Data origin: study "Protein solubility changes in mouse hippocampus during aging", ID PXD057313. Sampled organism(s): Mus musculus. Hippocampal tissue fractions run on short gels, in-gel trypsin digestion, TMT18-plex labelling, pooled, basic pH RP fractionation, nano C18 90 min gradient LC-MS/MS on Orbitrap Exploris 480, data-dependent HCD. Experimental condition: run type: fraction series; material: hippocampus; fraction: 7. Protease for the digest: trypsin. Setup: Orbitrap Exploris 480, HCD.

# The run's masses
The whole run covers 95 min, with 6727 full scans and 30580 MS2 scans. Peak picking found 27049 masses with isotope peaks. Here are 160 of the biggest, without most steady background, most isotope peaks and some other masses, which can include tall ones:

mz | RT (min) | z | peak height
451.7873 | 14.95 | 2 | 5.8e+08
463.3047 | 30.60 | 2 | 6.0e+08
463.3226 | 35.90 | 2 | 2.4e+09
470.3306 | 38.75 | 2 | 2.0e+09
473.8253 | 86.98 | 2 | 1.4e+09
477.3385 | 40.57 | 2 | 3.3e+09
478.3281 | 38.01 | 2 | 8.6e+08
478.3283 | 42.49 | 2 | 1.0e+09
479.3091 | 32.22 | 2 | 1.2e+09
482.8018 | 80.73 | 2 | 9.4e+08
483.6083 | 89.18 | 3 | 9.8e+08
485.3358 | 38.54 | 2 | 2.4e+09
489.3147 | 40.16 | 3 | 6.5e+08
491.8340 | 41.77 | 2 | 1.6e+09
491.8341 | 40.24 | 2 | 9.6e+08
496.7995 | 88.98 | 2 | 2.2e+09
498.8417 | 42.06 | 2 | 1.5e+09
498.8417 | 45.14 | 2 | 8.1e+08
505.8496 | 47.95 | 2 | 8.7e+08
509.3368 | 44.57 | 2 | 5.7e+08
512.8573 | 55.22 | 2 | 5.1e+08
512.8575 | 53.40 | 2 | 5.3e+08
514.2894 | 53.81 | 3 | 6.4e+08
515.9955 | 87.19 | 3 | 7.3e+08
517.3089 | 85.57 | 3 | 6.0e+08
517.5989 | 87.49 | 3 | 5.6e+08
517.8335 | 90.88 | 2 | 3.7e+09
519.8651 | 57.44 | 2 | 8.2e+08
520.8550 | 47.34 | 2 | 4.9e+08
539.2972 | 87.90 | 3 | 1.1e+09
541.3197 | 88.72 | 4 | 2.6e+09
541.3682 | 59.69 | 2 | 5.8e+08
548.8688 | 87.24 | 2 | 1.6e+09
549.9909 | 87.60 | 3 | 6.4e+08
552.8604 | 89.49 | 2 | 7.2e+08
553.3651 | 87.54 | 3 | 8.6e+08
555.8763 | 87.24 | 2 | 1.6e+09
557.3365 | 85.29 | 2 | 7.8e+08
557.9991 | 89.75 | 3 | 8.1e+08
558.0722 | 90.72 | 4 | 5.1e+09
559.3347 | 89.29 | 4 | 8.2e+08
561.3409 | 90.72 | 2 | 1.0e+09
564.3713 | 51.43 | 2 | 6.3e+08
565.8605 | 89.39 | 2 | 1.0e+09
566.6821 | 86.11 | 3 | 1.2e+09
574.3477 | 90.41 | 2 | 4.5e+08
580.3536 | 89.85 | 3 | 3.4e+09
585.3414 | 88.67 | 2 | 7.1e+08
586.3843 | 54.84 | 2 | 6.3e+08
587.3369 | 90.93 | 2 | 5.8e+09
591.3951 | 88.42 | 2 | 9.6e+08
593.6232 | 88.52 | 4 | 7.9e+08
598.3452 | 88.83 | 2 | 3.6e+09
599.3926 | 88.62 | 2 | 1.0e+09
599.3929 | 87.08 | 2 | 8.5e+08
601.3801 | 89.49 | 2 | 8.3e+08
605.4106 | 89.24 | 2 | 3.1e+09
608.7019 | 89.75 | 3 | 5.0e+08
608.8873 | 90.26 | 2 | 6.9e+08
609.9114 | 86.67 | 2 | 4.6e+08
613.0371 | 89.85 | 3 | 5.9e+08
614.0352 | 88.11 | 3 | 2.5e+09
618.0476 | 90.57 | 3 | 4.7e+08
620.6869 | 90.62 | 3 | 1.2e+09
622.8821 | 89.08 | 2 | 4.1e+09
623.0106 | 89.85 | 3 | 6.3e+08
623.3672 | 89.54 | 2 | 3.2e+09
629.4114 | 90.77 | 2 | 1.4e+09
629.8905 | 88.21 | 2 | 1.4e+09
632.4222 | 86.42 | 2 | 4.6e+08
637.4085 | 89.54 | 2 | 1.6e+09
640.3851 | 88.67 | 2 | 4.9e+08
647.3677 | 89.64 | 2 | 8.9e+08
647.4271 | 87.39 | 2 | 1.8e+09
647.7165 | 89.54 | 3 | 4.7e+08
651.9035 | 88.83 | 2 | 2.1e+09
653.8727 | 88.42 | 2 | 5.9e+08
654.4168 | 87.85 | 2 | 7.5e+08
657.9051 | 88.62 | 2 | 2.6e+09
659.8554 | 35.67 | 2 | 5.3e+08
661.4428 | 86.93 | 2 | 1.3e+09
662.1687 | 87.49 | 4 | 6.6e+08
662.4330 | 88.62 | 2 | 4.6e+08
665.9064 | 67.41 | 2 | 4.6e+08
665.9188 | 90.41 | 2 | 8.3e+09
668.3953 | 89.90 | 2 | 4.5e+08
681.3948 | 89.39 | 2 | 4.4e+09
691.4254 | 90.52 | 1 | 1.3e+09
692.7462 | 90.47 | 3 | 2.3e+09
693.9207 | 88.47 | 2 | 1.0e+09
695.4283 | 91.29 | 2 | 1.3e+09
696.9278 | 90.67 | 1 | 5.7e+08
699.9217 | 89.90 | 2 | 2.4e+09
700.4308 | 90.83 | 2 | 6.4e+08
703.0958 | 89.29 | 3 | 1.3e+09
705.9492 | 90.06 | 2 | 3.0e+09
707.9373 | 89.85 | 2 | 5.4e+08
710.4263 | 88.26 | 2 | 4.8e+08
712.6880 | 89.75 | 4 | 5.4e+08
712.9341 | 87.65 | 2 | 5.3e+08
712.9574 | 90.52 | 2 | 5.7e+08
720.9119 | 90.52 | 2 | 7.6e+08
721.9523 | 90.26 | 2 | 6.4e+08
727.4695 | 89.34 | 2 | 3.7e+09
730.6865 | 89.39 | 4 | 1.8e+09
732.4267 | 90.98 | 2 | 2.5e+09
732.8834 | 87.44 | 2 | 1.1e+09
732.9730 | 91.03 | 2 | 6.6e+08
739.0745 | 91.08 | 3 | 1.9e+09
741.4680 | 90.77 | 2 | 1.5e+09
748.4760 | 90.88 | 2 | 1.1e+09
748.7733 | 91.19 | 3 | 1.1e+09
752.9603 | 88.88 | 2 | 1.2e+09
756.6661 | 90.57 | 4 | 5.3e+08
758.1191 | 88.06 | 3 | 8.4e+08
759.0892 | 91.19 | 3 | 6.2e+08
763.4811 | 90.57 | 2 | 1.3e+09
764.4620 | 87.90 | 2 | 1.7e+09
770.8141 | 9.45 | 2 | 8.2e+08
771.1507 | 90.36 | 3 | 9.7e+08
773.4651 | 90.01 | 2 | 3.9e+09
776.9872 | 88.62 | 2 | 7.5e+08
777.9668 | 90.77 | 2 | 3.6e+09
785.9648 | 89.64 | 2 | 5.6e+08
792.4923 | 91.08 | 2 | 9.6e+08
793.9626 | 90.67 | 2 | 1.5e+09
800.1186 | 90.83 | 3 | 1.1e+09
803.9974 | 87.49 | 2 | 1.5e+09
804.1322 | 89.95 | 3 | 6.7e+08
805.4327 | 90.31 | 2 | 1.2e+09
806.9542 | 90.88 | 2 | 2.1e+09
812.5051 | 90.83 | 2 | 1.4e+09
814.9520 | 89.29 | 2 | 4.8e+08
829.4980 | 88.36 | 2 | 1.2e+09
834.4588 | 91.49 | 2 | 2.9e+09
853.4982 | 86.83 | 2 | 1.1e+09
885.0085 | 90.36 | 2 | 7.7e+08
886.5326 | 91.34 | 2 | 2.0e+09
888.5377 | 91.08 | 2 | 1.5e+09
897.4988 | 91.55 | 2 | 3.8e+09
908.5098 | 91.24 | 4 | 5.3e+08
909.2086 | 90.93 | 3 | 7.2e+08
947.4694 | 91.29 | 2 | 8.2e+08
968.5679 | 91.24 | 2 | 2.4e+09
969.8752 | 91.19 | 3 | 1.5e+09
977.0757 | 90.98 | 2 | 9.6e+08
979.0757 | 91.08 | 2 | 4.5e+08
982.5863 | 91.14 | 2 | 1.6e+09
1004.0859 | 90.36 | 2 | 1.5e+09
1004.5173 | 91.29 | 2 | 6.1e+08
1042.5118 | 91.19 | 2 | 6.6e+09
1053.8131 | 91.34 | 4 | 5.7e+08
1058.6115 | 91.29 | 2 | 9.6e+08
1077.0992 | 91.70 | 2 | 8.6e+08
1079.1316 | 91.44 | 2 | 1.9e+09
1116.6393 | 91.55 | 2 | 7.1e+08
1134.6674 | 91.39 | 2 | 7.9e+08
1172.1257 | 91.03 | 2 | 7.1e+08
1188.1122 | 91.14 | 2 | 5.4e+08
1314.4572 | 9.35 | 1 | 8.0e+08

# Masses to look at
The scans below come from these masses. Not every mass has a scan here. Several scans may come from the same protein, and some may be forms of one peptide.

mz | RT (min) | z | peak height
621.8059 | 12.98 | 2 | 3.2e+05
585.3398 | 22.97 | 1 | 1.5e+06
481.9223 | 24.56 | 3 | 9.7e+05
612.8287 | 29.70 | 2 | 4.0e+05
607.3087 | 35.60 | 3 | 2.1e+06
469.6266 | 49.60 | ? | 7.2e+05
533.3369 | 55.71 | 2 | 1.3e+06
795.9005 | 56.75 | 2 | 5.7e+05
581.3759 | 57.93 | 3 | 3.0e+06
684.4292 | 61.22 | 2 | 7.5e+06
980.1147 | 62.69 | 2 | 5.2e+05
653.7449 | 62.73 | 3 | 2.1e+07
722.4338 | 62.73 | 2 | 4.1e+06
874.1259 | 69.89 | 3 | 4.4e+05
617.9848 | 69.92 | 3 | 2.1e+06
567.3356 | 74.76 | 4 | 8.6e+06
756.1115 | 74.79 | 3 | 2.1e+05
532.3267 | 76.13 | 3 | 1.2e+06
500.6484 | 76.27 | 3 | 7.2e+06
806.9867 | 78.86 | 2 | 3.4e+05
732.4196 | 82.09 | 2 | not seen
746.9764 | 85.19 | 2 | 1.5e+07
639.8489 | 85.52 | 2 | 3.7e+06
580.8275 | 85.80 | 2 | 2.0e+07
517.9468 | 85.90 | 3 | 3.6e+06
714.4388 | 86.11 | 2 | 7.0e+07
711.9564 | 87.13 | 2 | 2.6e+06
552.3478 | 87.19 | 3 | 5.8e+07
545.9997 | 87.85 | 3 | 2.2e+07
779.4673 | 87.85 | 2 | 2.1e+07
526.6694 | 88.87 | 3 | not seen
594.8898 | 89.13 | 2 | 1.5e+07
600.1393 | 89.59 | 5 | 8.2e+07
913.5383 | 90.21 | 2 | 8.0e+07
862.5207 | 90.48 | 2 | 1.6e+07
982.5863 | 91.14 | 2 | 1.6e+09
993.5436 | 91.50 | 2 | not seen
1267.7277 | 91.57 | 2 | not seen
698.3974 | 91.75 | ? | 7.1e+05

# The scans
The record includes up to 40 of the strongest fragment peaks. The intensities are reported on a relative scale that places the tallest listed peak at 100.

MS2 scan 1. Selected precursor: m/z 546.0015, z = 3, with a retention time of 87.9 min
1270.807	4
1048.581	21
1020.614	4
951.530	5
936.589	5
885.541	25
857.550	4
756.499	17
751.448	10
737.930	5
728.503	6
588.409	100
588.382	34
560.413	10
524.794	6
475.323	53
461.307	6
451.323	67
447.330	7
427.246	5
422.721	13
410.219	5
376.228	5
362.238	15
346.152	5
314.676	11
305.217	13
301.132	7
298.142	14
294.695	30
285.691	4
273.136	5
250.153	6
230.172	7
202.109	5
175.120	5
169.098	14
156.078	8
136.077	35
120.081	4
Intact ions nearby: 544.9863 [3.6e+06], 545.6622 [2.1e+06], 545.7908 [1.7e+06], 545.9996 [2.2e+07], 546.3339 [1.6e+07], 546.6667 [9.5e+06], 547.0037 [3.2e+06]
First choice: [TMTpro]-GLLPAEYHK[TMTpro]
Match confidence: 0.99
Matched peaks:
imm. Y 136.077
internal-PA 169.098
internal-YH-CO 273.136
y2^2 294.695
internal-PAE 298.142
internal-YH 301.132
whole tag 305.217
b1 362.238
y3^2 376.228
a2 447.330
y1 451.323
b2 475.323
y6^2 524.794
a3 560.413
y2 588.382
b3 588.409
a5 728.503
y3 751.448
b5 756.499
a6 857.550
b6 885.541
y5 951.530
y6 1048.581

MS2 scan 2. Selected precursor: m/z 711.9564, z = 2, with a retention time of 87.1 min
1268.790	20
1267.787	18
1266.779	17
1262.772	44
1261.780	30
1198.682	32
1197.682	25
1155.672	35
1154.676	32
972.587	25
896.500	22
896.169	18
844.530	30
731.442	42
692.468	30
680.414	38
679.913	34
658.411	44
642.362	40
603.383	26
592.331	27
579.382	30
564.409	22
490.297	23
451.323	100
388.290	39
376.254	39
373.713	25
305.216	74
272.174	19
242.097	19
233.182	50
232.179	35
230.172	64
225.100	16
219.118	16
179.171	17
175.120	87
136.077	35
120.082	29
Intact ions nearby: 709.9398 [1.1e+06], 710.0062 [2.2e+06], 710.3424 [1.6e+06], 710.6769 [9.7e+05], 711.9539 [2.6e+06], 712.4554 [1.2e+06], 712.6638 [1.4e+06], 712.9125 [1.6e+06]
First choice: [TMTpro]-ANLQLQK[TMTpro]
Match confidence: 0.90
Matched peaks:
whole tag 305.216
b1 376.254
y1 451.323
b2 490.297
y2 579.382
b3 603.383
y3 692.468
b4 731.442
b5 844.530
b6 972.587

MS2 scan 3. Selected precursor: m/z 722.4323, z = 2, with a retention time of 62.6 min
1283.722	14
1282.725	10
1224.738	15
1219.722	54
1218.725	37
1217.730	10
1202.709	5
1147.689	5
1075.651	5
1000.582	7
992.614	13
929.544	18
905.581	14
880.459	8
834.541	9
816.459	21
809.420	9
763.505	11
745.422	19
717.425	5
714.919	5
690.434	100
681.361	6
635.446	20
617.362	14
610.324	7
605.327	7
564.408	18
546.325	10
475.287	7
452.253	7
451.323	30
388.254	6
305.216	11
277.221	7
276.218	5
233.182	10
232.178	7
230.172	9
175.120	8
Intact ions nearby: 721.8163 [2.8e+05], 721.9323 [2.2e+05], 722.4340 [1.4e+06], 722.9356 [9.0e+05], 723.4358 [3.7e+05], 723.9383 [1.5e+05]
First choice: [TMTpro]-M[Oxidation]SAAQALK[TMTpro]
Match confidence: 0.99
Matched peaks:
whole tag 305.216
y1 451.323
b1 452.253
b2-CH4SO 475.287
b3-CH4SO 546.325
y2 564.408
b3 610.324
b4-CH4SO 617.362
y3 635.446
b4 681.361
precursor-CH4SO^2 690.434
b5-CH4SO 745.422
y4 763.505
b5 809.420
b6-CH4SO 816.459
y5 834.541
b6 880.459
y6 905.581
b7-CH4SO 929.544
y7 992.614

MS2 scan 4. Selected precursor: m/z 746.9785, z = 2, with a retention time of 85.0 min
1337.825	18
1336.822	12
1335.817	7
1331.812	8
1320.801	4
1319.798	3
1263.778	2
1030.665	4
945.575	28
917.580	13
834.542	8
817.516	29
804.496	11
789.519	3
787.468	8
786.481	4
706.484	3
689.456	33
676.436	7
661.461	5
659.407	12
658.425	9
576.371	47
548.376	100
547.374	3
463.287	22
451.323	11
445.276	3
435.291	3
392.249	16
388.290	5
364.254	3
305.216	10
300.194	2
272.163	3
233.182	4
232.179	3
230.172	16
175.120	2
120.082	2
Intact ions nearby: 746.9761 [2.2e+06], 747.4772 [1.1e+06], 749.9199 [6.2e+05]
First choice: [TMTpro]-SALIQQPK[TMTpro]
Match confidence: 0.99
Matched peaks:
whole tag 305.216
a1 364.254
b1 392.249
a2 435.291
b2-H2O 445.276
y1 451.323
b2 463.287
y2 548.376
b3 576.371
y3-H2O 658.425
y3-NH3 659.407
a4 661.461
y3 676.436
b4 689.456
y4-H2O 786.481
y4-NH3 787.468
a5 789.519
y4 804.496
b5 817.516
y5 917.580
b6 945.575
y6 1030.665

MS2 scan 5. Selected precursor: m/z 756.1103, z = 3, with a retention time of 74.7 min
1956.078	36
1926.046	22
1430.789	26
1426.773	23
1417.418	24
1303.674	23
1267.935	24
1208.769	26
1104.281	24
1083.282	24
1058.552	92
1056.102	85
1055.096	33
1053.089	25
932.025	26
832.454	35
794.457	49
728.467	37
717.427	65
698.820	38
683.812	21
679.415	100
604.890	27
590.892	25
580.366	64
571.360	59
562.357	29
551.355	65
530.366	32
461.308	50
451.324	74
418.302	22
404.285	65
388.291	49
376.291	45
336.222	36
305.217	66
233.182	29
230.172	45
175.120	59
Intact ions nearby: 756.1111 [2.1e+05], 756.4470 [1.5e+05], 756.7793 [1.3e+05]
First choice: [TMTpro]-VFQPK[TMTpro]PEDHEK[TMTpro]
Match confidence: 0.99
Matched peaks:
whole tag 305.217
a1 376.291
b1 404.285
y1 451.324
internal-PK[TMTpro] 530.366
b2 551.355
y2-H2O 562.357
y2 580.366
b5^2 604.890
b3 679.415
y3 717.427
y8^2 794.457
y4 832.454
y10^2 932.025
y6 1058.552
b5 1208.769

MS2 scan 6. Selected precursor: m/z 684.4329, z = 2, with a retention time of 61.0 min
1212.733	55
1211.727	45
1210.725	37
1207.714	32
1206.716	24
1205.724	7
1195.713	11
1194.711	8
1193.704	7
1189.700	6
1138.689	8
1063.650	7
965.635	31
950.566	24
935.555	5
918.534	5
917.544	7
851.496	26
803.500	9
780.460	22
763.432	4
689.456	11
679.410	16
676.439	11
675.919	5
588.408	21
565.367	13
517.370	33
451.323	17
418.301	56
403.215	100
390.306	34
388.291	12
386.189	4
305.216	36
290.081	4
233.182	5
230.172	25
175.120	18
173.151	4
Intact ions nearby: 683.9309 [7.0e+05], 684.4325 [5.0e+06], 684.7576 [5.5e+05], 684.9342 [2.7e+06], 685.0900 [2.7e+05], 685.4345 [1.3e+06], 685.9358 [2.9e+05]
First choice: [TMTpro]-IVATNNK[TMTpro]
Match confidence: 0.99
Matched peaks:
whole tag 305.216
a1 390.306
b1 418.301
y1 451.323
b2 517.370
y2 565.367
b3 588.408
precursor-NH3^2 675.919
y3 679.410
b4 689.456
y4-NH3 763.432
y4 780.460
b5 803.500
y5 851.496
b6 917.544
y6 950.566

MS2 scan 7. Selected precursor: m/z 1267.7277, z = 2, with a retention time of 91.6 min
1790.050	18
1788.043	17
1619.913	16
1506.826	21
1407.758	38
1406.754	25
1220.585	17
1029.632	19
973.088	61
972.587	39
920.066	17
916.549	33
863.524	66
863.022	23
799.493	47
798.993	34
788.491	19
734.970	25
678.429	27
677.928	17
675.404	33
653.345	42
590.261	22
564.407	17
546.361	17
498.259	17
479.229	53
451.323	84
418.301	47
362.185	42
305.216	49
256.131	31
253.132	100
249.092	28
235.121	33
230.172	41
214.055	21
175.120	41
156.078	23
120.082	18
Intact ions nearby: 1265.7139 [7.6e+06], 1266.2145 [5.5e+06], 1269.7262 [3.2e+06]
First choice: [TMTpro]-LQEIQLVGGQLAVVEPYAFR
Match confidence: 0.90
Matched peaks:
imm. F 120.082
y1 175.120
whole tag 305.216
b1 418.301
internal-PYAF 479.229
b2 546.361
y5 653.345
b3 675.404
b4 788.491
b5 916.549
b6 1029.632
y13 1406.754
y13 isotope 1407.758

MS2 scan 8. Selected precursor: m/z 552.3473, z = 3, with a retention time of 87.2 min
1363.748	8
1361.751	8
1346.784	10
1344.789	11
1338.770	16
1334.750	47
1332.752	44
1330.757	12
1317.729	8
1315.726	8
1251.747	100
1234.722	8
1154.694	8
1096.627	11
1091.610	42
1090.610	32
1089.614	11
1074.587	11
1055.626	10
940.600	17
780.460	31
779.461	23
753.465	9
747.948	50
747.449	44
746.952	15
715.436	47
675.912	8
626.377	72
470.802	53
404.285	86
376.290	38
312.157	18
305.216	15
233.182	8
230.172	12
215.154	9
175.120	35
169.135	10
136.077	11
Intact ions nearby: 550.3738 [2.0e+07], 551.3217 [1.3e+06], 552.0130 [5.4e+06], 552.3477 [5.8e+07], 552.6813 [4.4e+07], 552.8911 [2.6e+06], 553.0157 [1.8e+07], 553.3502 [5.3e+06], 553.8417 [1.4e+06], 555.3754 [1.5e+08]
First choice: [TMTpro]-VPVDVAYK[TMTpro]R
Match confidence: 0.99
Matched peaks:
imm. Y 136.077
y1 175.120
whole tag 305.216
internal-PVD 312.157
a1 376.290
b1 404.285
y5^2 470.802
y8^2 626.377
b4 715.436
y3-NH3 753.465
y5 940.600
y6 1055.626
y7 1154.694
y8-NH3 1234.722
y8 1251.747

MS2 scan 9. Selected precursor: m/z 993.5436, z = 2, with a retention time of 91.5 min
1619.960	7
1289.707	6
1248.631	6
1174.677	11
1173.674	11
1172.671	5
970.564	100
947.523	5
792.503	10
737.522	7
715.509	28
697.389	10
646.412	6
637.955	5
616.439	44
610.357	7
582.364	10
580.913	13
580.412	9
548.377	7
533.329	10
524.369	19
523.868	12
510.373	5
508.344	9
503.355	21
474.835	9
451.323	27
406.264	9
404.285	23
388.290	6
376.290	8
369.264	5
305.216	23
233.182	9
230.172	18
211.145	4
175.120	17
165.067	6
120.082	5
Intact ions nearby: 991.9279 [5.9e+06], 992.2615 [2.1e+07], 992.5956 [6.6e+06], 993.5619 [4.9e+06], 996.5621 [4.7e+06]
First choice: [TMTpro]-VELWDWDMVGK[TMTpro]
Match confidence: 0.99
Matched peaks:
whole tag 305.216
a1 376.290
b1 404.285
y1 451.323
y2 508.344
b2 533.329
b3 646.412
b5 947.523
b7 1248.631

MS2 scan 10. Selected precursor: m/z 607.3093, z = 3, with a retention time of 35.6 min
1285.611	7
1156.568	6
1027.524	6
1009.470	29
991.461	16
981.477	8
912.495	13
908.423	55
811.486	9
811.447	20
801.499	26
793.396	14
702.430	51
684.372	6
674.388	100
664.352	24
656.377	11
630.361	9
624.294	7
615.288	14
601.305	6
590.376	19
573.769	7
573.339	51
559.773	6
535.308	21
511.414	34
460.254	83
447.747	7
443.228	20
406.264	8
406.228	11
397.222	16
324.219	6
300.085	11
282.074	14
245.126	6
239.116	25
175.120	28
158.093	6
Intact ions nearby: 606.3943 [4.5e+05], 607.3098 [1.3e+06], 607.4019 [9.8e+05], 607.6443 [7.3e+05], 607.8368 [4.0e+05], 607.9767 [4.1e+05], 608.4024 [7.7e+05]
First choice: [TMTpro]-TEEEDTHTLPTSR
Match confidence: 0.99
Matched peaks:
y1-NH3 158.093
y1 175.120
internal-TH 239.116
y2-NH3 245.126
y7-H2O^2 397.222
y7^2 406.228
b1 406.264
y4-NH3 443.228
y8-H2O^2 447.747
y4 460.254
b2 535.308
y5 573.339
b7^2 573.769
precursor-H2O^3 601.305
b8-H2O^2 615.288
b8^2 624.294
y6-H2O 656.377
b3 664.352
y6 674.388
b4 793.396
y7 811.447
b5 908.423
y8 912.495
a6 981.477
b6-H2O 991.461
b6 1009.470
y9 1027.524
y10 1156.568
y11 1285.611

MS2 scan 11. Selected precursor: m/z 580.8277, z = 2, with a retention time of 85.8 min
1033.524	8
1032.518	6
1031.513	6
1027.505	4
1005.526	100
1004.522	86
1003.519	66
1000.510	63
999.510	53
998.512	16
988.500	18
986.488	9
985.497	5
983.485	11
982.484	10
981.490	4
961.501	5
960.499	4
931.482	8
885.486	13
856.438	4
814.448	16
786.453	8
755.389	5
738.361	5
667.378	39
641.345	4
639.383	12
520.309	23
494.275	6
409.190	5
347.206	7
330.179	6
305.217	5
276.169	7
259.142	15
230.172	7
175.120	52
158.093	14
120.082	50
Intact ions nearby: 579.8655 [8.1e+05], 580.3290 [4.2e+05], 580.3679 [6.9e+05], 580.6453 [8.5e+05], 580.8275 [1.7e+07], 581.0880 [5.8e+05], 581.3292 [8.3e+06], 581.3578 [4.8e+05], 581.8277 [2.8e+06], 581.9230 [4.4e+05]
First choice: [TMTpro]-TNFFATR
Match confidence: 0.99
Matched peaks:
imm. F 120.082
y1-NH3 158.093
y1 175.120
y2-NH3 259.142
y2 276.169
whole tag 305.217
y3-NH3 330.179
y3 347.206
internal-NFF 409.190
y4 494.275
b2 520.309
a3 639.383
y5 641.345
b3 667.378
y6-NH3 738.361
y6 755.389
a4 786.453
b4 814.448
b5 885.486

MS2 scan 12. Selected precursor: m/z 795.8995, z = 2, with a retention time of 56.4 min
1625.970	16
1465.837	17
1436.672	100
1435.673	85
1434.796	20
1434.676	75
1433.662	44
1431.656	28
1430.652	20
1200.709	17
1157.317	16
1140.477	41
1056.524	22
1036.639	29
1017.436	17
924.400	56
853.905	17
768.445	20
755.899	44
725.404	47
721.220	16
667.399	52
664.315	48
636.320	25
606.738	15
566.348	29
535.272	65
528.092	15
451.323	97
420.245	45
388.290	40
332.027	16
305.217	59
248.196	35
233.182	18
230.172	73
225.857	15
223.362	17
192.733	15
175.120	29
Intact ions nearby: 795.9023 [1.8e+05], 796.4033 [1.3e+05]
First choice: [TMTpro]-DDEMETDK[TMTpro]
Match confidence: 0.99
Matched peaks:
whole tag 305.217
b1 420.245
y1 451.323
b2 535.272
y2 566.348
a3 636.320
b3 664.315
y3 667.399
b5 924.400
y6 1056.524
b7 1140.477

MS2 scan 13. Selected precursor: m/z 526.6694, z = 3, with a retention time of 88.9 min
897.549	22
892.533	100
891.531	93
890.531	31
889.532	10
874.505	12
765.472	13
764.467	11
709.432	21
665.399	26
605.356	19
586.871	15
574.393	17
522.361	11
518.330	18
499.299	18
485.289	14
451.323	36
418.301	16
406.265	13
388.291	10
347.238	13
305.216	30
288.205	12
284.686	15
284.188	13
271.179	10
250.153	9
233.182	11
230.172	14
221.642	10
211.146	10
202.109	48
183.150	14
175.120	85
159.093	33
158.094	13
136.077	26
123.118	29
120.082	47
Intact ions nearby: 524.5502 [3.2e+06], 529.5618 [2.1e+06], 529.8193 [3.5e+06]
First choice: [TMTpro]-TPVQLLPRPPR
Match confidence: 0.60
Also possible: anything else (0.40)
Matched peaks:
y1-NH3 158.094
y1 175.120
whole tag 305.216
b1 406.265
a3 574.393
y10^2 586.871
y5-NH3 605.356

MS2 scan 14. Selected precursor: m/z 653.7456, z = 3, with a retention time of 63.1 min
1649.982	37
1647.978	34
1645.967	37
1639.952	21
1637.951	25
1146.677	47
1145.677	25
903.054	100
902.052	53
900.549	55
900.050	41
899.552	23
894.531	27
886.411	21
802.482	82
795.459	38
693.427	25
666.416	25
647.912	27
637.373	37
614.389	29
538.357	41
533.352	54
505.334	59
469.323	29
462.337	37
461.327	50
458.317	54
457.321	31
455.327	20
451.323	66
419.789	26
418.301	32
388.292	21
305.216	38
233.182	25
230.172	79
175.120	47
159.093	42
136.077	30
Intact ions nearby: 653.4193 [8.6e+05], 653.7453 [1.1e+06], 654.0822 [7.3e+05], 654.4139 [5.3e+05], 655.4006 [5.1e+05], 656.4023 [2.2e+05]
First choice: [TMTpro]-K[TMTpro]TVQVEQSK[TMTpro]
Match confidence: 0.99
Matched peaks:
whole tag 305.216
b2^2 419.789
y1 451.323
b3^2 469.323
b4^2 533.352
y2 538.357
y3 666.416
y4 795.459
y5 894.531

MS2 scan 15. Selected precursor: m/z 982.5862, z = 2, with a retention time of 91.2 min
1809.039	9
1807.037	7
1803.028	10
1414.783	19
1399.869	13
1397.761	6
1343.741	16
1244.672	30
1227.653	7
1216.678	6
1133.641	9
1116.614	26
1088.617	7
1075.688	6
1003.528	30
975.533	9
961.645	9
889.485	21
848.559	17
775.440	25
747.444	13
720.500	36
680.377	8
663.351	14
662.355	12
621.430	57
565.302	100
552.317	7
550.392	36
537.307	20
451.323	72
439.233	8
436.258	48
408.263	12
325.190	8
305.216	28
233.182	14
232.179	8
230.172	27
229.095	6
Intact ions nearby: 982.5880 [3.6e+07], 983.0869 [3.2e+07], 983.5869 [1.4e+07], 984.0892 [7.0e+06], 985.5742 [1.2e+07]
First choice: [TMTpro]-MEPLNNLQVAVK[TMTpro]
Match confidence: 0.99
Matched peaks:
internal-NN 229.095
whole tag 305.216
internal-PLN 325.190
a1 408.263
b1 436.258
internal-PLNN 439.233
y1 451.323
a2 537.307
y2 550.392
internal-PLNNL 552.317
b2 565.302
y3 621.430
b3 662.355
internal-PLNNLQ 680.377
y4 720.500
a4 747.444
b4 775.440
y5 848.559
b5 889.485
y6 961.645
a6 975.533
b6 1003.528
y7 1075.688
a7 1088.617
b7 1116.614
a8 1216.678
b8-NH3 1227.653
b8 1244.672
b9 1343.741
b10-NH3 1397.761
y10 1399.869
b10 1414.783

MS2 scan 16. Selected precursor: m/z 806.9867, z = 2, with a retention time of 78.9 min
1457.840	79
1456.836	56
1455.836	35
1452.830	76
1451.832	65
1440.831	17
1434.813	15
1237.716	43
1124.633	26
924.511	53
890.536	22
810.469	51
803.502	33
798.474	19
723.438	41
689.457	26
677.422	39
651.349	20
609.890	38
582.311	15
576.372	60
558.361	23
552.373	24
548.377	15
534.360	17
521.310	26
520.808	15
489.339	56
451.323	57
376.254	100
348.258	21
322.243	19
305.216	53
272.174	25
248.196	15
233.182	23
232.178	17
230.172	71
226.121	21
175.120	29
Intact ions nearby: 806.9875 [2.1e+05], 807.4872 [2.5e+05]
First choice: [TMTpro]-ALSINSGNTK[TMTpro]
Match confidence: 0.99
Matched peaks:
whole tag 305.216
a1 348.258
b1 376.254
y1 451.323
b2 489.339
y2-H2O 534.360
a3 548.377
y2 552.373
b3-H2O 558.361
b3 576.372
b4 689.457
y4 723.438
precursor-NH3^2 798.474
b5 803.502
y5 810.469
b6 890.536
y6 924.511
y8 1124.633
y9 1237.716

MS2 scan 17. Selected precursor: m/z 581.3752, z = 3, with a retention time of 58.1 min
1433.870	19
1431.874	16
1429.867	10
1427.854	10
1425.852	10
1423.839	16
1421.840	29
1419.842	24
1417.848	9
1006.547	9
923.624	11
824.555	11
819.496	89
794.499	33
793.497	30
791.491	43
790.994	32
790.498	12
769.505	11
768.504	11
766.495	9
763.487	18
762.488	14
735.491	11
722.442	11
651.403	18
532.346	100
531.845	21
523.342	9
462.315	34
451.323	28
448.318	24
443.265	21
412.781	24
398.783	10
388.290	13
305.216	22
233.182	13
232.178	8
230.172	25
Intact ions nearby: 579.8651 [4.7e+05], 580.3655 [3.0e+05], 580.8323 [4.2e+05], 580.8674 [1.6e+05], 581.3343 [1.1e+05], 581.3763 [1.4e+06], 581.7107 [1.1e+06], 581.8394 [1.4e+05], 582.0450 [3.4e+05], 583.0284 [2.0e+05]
First choice: [TMTpro]-SK[TMTpro]VPAAEK[TMTpro]
Match confidence: 0.99
Matched peaks:
whole tag 305.216
b2^2 412.781
y1 451.323
b3^2 462.315
y3 651.403
y4 722.442
y5 819.496
b2 824.555
b3 923.624

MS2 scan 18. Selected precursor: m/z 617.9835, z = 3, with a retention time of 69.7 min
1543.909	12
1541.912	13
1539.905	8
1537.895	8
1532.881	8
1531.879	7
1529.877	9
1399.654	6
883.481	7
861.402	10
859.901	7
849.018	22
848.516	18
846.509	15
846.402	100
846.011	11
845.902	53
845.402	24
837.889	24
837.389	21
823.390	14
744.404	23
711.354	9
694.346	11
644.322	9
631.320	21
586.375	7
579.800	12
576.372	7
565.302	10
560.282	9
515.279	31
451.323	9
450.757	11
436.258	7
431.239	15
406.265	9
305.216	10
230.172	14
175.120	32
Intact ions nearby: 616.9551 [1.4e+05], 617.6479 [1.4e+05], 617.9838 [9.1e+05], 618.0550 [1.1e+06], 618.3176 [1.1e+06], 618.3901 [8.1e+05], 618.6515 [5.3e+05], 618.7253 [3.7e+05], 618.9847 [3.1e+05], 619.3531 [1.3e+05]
First choice: [TMTpro]-MEEEERLAEQQR
Match confidence: 0.99
Matched peaks:
y1 175.120
whole tag 305.216
y3 431.239
b1 436.258
y7^2 450.757
y8^2 515.279
y4 560.282
b2 565.302
y9^2 579.800
y5 631.320
y10^2 644.322
b3 694.346
b9^2 711.354
y6 744.404
b4 823.390
y7-NH3 883.481
y11-NH3 1399.654

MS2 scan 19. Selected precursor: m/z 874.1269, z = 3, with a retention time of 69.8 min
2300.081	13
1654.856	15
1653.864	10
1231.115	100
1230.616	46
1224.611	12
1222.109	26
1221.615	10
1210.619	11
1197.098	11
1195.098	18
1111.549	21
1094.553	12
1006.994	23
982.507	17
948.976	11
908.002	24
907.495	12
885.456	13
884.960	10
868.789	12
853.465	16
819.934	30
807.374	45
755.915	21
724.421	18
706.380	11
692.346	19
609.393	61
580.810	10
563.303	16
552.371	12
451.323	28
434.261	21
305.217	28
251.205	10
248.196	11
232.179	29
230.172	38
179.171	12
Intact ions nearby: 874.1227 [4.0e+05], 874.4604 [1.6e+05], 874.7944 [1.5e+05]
First choice: [TMTpro]-EEEDGNK[TMTpro]VEEEDGTK[TMTpro]
Match confidence: 0.99
Matched peaks:
whole tag 305.217
b1 434.261
y1 451.323
y2 552.371
b2 563.303
y3 609.393
b3 692.346
y4 724.421
b4 807.374
b9^2 819.934
y5 853.465
y11^2 907.495
y11^2 isotope 908.002
b11^2 948.976
y6 982.507
y7 1111.549
y8 1210.619

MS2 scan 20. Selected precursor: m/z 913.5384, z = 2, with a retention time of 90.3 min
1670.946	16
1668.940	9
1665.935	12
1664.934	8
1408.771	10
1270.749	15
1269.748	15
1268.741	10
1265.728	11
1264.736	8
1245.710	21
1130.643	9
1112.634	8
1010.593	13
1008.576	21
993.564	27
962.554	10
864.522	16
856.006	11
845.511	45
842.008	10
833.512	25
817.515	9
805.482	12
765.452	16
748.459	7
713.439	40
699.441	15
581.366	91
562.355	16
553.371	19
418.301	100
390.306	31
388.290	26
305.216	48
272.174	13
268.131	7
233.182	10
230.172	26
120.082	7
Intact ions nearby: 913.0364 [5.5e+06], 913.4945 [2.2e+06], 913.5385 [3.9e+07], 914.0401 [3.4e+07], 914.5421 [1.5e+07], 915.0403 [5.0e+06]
First choice: [TMTpro]-LYPSVEK[TMTpro]PSTP
Match confidence: 0.99
Matched peaks:
whole tag 305.216
a1 390.306
b1 418.301
a2 553.371
internal-EK[TMTpro] 562.355
b2 581.366
b7^2 713.439
internal-SVEK[TMTpro] 748.459
b4 765.452
b9^2 805.482
y5 833.512
internal-PSVEK[TMTpro] 845.511
b10^2 856.006
b5 864.522
y6 962.554
b6 993.564
y8-H2O 1130.643
y9 1245.710
y10 1408.771

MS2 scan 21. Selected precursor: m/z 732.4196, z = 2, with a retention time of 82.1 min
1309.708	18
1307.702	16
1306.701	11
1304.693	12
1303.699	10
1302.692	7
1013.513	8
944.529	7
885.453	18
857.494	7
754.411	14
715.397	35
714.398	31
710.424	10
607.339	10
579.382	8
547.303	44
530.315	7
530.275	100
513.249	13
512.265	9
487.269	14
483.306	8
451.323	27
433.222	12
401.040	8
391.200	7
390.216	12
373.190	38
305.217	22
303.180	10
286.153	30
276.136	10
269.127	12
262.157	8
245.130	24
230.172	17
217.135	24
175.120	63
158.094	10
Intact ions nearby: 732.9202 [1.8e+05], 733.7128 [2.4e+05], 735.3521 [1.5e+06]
First choice: [TMTpro]-SQSFMQK[TMTpro]
Match confidence: 0.90
Matched peaks:
whole tag 305.217
y1 451.323
y2 579.382
b3 607.339
y3 710.424
b4 754.411
y4 857.494
b5 885.453
y5 944.529
b6 1013.513

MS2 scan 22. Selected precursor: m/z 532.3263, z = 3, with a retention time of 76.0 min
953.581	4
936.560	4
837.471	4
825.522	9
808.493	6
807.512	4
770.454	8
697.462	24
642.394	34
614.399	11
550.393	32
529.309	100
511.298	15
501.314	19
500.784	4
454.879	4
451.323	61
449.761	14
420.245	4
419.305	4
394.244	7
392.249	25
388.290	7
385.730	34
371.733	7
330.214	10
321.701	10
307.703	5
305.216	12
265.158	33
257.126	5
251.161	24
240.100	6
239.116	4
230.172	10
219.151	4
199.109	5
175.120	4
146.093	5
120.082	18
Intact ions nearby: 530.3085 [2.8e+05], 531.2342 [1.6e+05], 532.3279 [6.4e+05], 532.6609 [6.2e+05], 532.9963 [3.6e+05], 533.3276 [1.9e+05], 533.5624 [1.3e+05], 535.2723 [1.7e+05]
First choice: [TMTpro]-SHIQQFVK[TMTpro]
Match confidence: 0.99
Matched peaks:
imm. F 120.082
internal-QQ 257.126
b2^2 265.158
whole tag 305.216
b3^2 321.701
b4^2 385.730
b1 392.249
b5^2 449.761
y1 451.323
a2 501.314
b2-H2O 511.298
b2 529.309
y2 550.393
a3 614.399
b3 642.394
y3 697.462
b4 770.454
y4-H2O 807.512
y4-NH3 808.493
y4 825.522
y5-NH3 936.560
y5 953.581

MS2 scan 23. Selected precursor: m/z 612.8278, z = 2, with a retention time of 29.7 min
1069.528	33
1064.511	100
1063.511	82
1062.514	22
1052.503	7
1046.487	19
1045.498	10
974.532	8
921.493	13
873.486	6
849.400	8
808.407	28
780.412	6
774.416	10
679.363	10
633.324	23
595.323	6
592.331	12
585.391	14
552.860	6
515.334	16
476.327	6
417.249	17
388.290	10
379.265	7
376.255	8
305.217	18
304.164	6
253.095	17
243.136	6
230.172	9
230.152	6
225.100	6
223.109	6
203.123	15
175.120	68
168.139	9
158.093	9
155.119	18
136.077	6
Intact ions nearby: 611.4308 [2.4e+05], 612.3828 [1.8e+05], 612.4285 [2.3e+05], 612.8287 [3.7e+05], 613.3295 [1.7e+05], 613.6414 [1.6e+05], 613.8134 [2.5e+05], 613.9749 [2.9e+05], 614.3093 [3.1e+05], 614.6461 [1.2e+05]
First choice: [TMTpro]-ASESELER
Match confidence: 0.99
Matched peaks:
y1-NH3 158.093
y1 175.120
y2 304.164
whole tag 305.217
b1 376.255
y3 417.249
b3 592.331
y5 633.324
b4 679.363
a5 780.412
b5 808.407
y7 849.400
b6 921.493

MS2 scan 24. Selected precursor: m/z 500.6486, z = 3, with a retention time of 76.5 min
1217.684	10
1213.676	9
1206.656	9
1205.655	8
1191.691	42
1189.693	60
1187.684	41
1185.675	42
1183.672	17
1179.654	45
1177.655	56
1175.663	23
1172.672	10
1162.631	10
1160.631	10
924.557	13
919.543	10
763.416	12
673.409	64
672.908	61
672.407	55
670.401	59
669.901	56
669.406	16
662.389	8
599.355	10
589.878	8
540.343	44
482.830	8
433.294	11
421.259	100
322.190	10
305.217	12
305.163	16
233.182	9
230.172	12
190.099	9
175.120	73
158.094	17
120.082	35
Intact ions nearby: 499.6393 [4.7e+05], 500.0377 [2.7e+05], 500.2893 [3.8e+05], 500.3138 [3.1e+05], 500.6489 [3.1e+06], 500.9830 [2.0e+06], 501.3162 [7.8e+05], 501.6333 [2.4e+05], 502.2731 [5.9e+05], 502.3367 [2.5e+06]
First choice: [TMTpro]-K[TMTpro]QVDVFR
Match confidence: 0.98
Matched peaks:
imm. F 120.082
y1-NH3 158.094
y1 175.120
y2-NH3 305.163
whole tag 305.217
y2 322.190
y3 421.259
b2^2 433.294
b3^2 482.830
b4^2 540.343
b5^2 589.878
y6 763.416

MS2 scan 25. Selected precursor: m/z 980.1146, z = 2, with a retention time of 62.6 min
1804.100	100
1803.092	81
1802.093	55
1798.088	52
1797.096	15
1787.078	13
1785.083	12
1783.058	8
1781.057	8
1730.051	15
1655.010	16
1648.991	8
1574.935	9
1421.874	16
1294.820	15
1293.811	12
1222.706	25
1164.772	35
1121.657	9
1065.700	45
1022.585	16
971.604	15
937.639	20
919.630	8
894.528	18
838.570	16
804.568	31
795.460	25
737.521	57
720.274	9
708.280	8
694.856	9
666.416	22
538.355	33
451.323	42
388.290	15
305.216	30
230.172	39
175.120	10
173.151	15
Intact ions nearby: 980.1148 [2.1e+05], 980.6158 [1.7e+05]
Same neutral mass as scan 14, at another charge and at about the same time. Shared peaks include that scan's y1, y2, y3, y4 and y5.
First choice: [TMTpro]-K[TMTpro]TVQVEQSK[TMTpro]
Match confidence: 0.99
Matched peaks:
whole tag 305.216
y1 451.323
y2 538.355
y3 666.416
b1 737.521
y4 795.460
b2 838.570
y5 894.528
b3-H2O 919.630
b3 937.639
precursor-NH3^2 971.604
y6 1022.585
b4 1065.700
y7 1121.657
b5 1164.772
y8 1222.706
b6 1293.811
b6 isotope 1294.820
b7 1421.874

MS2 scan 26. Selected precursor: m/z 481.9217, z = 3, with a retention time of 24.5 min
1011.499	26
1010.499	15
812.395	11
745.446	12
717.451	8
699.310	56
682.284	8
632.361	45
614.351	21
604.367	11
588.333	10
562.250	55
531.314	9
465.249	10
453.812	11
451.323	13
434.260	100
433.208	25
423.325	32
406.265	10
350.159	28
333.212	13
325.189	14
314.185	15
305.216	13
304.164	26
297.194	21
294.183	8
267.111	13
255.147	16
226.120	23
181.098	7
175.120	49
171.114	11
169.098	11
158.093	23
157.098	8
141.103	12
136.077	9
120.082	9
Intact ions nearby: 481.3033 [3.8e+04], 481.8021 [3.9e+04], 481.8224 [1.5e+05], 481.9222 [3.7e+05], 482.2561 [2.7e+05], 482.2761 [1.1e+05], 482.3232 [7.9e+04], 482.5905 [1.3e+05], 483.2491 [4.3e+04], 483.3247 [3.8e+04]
First choice: [TMTpro]-EPTIHEEER
Match confidence: 0.99
Matched peaks:
y1-NH3 158.093
y1 175.120
internal-HE 267.111
y2 304.164
whole tag 305.216
y5^2 350.159
a1 406.265
y3 433.208
b1 434.260
b2 531.314
y4 562.250
a3 604.367
b3-H2O 614.351
b3 632.361
y5-NH3 682.284
y5 699.310
a4 717.451
b4 745.446
y6 812.395
y8 1010.499

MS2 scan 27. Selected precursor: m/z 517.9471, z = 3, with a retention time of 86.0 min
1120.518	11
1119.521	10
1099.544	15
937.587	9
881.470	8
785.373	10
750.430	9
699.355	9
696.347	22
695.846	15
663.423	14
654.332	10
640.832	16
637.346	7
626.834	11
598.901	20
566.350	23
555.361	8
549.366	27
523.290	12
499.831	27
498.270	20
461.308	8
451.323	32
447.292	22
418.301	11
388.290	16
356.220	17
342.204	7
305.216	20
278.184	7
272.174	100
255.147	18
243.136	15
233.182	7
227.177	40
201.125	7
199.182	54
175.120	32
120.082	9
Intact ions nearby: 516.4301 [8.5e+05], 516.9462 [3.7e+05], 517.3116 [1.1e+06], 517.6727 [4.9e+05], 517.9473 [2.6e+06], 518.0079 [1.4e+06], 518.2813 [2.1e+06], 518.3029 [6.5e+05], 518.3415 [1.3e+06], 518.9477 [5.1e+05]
First choice: [TMTpro]-MSMMIRPEPR
Match confidence: 0.99
Matched peaks:
y1 175.120
y2-NH3 255.147
y2 272.174
whole tag 305.216
y4 498.270
b2 523.290
y5-NH3 637.346
b8^2 640.832
b3 654.332
y6-NH3 750.430
b4 785.373
y7-NH3 881.470
y9-NH3 1099.544

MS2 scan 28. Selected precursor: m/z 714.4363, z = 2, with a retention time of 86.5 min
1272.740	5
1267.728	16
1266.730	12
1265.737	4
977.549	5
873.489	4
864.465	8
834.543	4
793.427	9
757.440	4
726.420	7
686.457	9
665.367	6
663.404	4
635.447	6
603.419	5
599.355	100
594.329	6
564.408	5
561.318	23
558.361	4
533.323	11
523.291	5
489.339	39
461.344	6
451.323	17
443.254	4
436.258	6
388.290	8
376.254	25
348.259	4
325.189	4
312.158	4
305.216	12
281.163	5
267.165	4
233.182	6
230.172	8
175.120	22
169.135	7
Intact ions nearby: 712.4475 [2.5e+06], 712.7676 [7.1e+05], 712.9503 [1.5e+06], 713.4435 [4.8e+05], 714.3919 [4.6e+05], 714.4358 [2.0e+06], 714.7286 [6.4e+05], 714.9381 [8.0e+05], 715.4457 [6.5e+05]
Relative to scan 3, this peptide measures about 15.99 Da lighter. Shared peaks include that scan's y1, y2, y3 and y5. Moved by the same mass: scan 3's b1 to 436.258, b3 to 594.329, b4 to 665.367, b5 to 793.427, b6 to 864.465.
First choice: [TMTpro]-MSAAQALK[TMTpro]
Match confidence: 0.99
Matched peaks:
whole tag 305.216
b1 436.258
y1 451.323
b2 523.291
y2 564.408
b3 594.329
y3 635.447
b4 665.367
b5 793.427
y5 834.543
b6 864.465
b7 977.549

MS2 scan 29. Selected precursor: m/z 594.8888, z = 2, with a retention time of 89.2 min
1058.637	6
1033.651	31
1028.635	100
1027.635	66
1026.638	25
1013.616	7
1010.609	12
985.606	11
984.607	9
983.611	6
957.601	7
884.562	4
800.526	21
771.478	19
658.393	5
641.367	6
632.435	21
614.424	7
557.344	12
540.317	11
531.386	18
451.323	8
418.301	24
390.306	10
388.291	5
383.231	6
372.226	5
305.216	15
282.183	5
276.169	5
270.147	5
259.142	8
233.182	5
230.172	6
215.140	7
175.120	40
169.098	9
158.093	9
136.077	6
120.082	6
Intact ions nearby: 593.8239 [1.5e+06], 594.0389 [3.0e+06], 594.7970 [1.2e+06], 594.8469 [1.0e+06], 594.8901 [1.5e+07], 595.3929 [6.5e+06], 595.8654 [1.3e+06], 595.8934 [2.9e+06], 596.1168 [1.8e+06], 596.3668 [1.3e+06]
First choice: [TMTpro]-IITPAITR
Match confidence: 0.99
Matched peaks:
y1-NH3 158.093
y1 175.120
y2-NH3 259.142
internal-TPA 270.147
y2 276.169
internal-PAI 282.183
whole tag 305.216
y3-NH3 372.226
internal-ITPA 383.231
a1 390.306
b1 418.301
b2 531.386
y5-NH3 540.317
y5 557.344
b3-H2O 614.424
b3 632.435
y6-NH3 641.367
y6 658.393
y7 771.478
b5 800.526

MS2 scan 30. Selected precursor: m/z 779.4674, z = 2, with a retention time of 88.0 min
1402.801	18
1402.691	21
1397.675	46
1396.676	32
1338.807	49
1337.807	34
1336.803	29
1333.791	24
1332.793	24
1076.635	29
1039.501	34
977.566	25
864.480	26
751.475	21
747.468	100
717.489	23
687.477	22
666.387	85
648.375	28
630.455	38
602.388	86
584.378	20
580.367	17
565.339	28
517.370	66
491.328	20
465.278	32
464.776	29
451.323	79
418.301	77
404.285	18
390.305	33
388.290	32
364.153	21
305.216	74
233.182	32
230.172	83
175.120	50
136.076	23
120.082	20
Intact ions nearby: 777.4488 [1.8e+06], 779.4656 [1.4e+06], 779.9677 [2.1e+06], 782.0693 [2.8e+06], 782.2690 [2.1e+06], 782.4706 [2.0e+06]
First choice: [TMTpro]-IVLSNM[Oxidation]EK[TMTpro]
Match confidence: 0.99
Matched peaks:
whole tag 305.216
a1 390.305
b1 418.301
y1 451.323
b2 517.370
y2 580.367
b3 630.455
b4 717.489
precursor-CH4SO^2 747.468
y5-CH4SO 864.480
y6-CH4SO 977.566
y7-CH4SO 1076.635

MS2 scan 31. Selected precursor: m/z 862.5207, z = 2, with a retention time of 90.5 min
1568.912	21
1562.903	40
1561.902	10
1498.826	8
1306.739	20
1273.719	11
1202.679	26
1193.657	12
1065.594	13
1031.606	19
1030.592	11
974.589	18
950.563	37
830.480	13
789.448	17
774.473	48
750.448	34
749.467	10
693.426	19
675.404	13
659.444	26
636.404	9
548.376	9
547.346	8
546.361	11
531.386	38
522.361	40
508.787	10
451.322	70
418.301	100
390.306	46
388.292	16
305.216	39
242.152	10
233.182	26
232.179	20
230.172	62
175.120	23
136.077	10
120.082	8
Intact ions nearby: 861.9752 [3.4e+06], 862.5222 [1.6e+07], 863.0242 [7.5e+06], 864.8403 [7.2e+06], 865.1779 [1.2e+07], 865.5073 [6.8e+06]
First choice: [TMTpro]-LLQDSLGGNAK[TMTpro]
Match confidence: 0.99
Matched peaks:
internal-LQ 242.152
whole tag 305.216
a1 390.306
b1 418.301
y1 451.322
y2 522.361
b2 531.386
y3 636.404
b3 659.444
y4 693.426
y5 750.448
b4 774.473
y7 950.563
b6 974.589
b7 1031.606
y8 1065.594
y9 1193.657
b9 1202.679
b10 1273.719
y10 1306.739

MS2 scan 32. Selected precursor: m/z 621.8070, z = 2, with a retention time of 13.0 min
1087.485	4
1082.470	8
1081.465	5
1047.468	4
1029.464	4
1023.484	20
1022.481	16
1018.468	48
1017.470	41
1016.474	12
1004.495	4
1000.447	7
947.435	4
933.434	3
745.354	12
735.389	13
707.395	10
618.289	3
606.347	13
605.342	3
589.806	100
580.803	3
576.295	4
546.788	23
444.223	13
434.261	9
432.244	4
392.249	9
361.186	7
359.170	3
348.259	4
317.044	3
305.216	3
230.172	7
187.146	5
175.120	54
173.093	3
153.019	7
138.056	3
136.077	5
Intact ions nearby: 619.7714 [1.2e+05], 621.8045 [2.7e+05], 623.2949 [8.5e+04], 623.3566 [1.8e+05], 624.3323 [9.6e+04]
First choice: [TMTpro]-ETAEM[Oxidation]ADR
Match confidence: 0.98
Matched peaks:
y1 175.120
whole tag 305.216
y3 361.186
b1 434.261
y4-CH4SO 444.223
precursor-CH4SO^2 589.806
b3 606.347
a4 707.395
b4 735.389
y7-CH4SO 745.354
b7-CH4SO 1004.495

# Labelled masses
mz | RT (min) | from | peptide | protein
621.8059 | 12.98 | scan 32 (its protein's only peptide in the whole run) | [TMTpro]-ETAEM[Oxidation]ADR | Raph1 (rests on one peptide)
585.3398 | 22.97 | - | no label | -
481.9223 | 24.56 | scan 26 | [TMTpro]-EPTIHEEER | Cacna1e
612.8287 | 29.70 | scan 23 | [TMTpro]-ASESELER | Plec
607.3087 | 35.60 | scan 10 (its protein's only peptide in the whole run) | [TMTpro]-TEEEDTHTLPTSR | Mdm4 (rests on one peptide)
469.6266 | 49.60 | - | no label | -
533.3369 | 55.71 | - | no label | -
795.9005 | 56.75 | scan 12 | [TMTpro]-DDEMETDK[TMTpro] | Psme2
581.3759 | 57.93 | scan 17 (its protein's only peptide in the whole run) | [TMTpro]-SK[TMTpro]VPAAEK[TMTpro] | Apc (rests on one peptide)
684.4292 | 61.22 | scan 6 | [TMTpro]-IVATNNK[TMTpro] | Txnrd1
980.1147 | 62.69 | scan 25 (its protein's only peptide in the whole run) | [TMTpro]-K[TMTpro]TVQVEQSK[TMTpro] | Septin7 (rests on one peptide)
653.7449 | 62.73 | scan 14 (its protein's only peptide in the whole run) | [TMTpro]-K[TMTpro]TVQVEQSK[TMTpro] | Septin7 (rests on one peptide)
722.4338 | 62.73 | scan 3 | [TMTpro]-M[Oxidation]SAAQALK[TMTpro] | Plec
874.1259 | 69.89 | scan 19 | [TMTpro]-EEEDGNK[TMTpro]VEEEDGTK[TMTpro] | Rrp12
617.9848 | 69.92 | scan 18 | [TMTpro]-MEEEERLAEQQR | Plec
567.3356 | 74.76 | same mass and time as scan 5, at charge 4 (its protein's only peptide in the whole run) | [TMTpro]-VFQPK[TMTpro]PEDHEK[TMTpro] | Mrpl30 (rests on one peptide)
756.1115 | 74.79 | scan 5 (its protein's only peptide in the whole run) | [TMTpro]-VFQPK[TMTpro]PEDHEK[TMTpro] | Mrpl30 (rests on one peptide)
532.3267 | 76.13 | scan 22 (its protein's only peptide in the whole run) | [TMTpro]-SHIQQFVK[TMTpro] | N4bp1 (rests on one peptide)
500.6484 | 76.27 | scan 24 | [TMTpro]-K[TMTpro]QVDVFR | Psme2
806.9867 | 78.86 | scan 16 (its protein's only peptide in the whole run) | [TMTpro]-ALSINSGNTK[TMTpro] | Slc4a8 (rests on one peptide)
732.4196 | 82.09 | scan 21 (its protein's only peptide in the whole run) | [TMTpro]-SQSFMQK[TMTpro] | Cdc37l1 (rests on one peptide)
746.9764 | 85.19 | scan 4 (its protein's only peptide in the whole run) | [TMTpro]-SALIQQPK[TMTpro] | Pam (rests on one peptide)
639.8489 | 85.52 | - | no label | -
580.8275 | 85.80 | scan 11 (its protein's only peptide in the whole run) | [TMTpro]-TNFFATR | Cbr3 (rests on one peptide)
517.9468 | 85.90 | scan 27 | [TMTpro]-MSMMIRPEPR | Kif3b
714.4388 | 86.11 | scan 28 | [TMTpro]-MSAAQALK[TMTpro] | Plec
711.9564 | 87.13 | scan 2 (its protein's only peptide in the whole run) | [TMTpro]-ANLQLQK[TMTpro] | Ripor2 (rests on one peptide)
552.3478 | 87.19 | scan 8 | [TMTpro]-VPVDVAYK[TMTpro]R | Plec
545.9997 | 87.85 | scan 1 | [TMTpro]-GLLPAEYHK[TMTpro] | Rrp12
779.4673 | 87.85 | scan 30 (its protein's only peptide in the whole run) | [TMTpro]-IVLSNM[Oxidation]EK[TMTpro] | Impa1 (rests on one peptide)
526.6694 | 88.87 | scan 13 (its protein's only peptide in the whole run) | [TMTpro]-TPVQLLPRPPR (uncertain) | Plekhg5, if the peptide is right (rests on one peptide)
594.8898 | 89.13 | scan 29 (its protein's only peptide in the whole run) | [TMTpro]-IITPAITR | Thra (or a close relative) (rests on one peptide)
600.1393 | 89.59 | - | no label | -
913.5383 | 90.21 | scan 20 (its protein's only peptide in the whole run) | [TMTpro]-LYPSVEK[TMTpro]PSTP | Mtfp1 (rests on one peptide)
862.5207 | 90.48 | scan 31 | [TMTpro]-LLQDSLGGNAK[TMTpro] | Kif3b (or a close relative)
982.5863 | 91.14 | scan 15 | [TMTpro]-MEPLNNLQVAVK[TMTpro] | Ap2b1 (or a close relative)
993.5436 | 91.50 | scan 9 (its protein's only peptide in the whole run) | [TMTpro]-VELWDWDMVGK[TMTpro] | Rasal1 (rests on one peptide)
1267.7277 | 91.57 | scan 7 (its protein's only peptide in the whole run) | [TMTpro]-LQEIQLVGGQLAVVEPYAFR | Lingo1 (rests on one peptide)
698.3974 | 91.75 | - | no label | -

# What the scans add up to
- Scans 1 and 19: 2 peptides of RRP12-like protein (Rrp12, Q6P5B0). These scans cover residues 1023-1031 and 1157-1171 of its 1295 residues.
- Scans 3, 8, 18, 23 and 28: 4 peptides of Plectin (Plec, Q9QXS1). These scans cover residues 1489-1500, 2046-2053, 2968-2976 and 4512-4519 of its 4691 residues.
- Scans 12 and 24: 2 peptides of Proteasome activator complex subunit 2 (Psme2, P97372). These scans cover residues 15-21 and 75-82 of its 239 residues.
- Scans 27 and 31: 2 peptides of Kinesin-like protein KIF3B (Kif3b, Q61771). These scans cover residues 300-310 and 645-654 of its 747 residues. 1 of the peptides could also come from a close relative.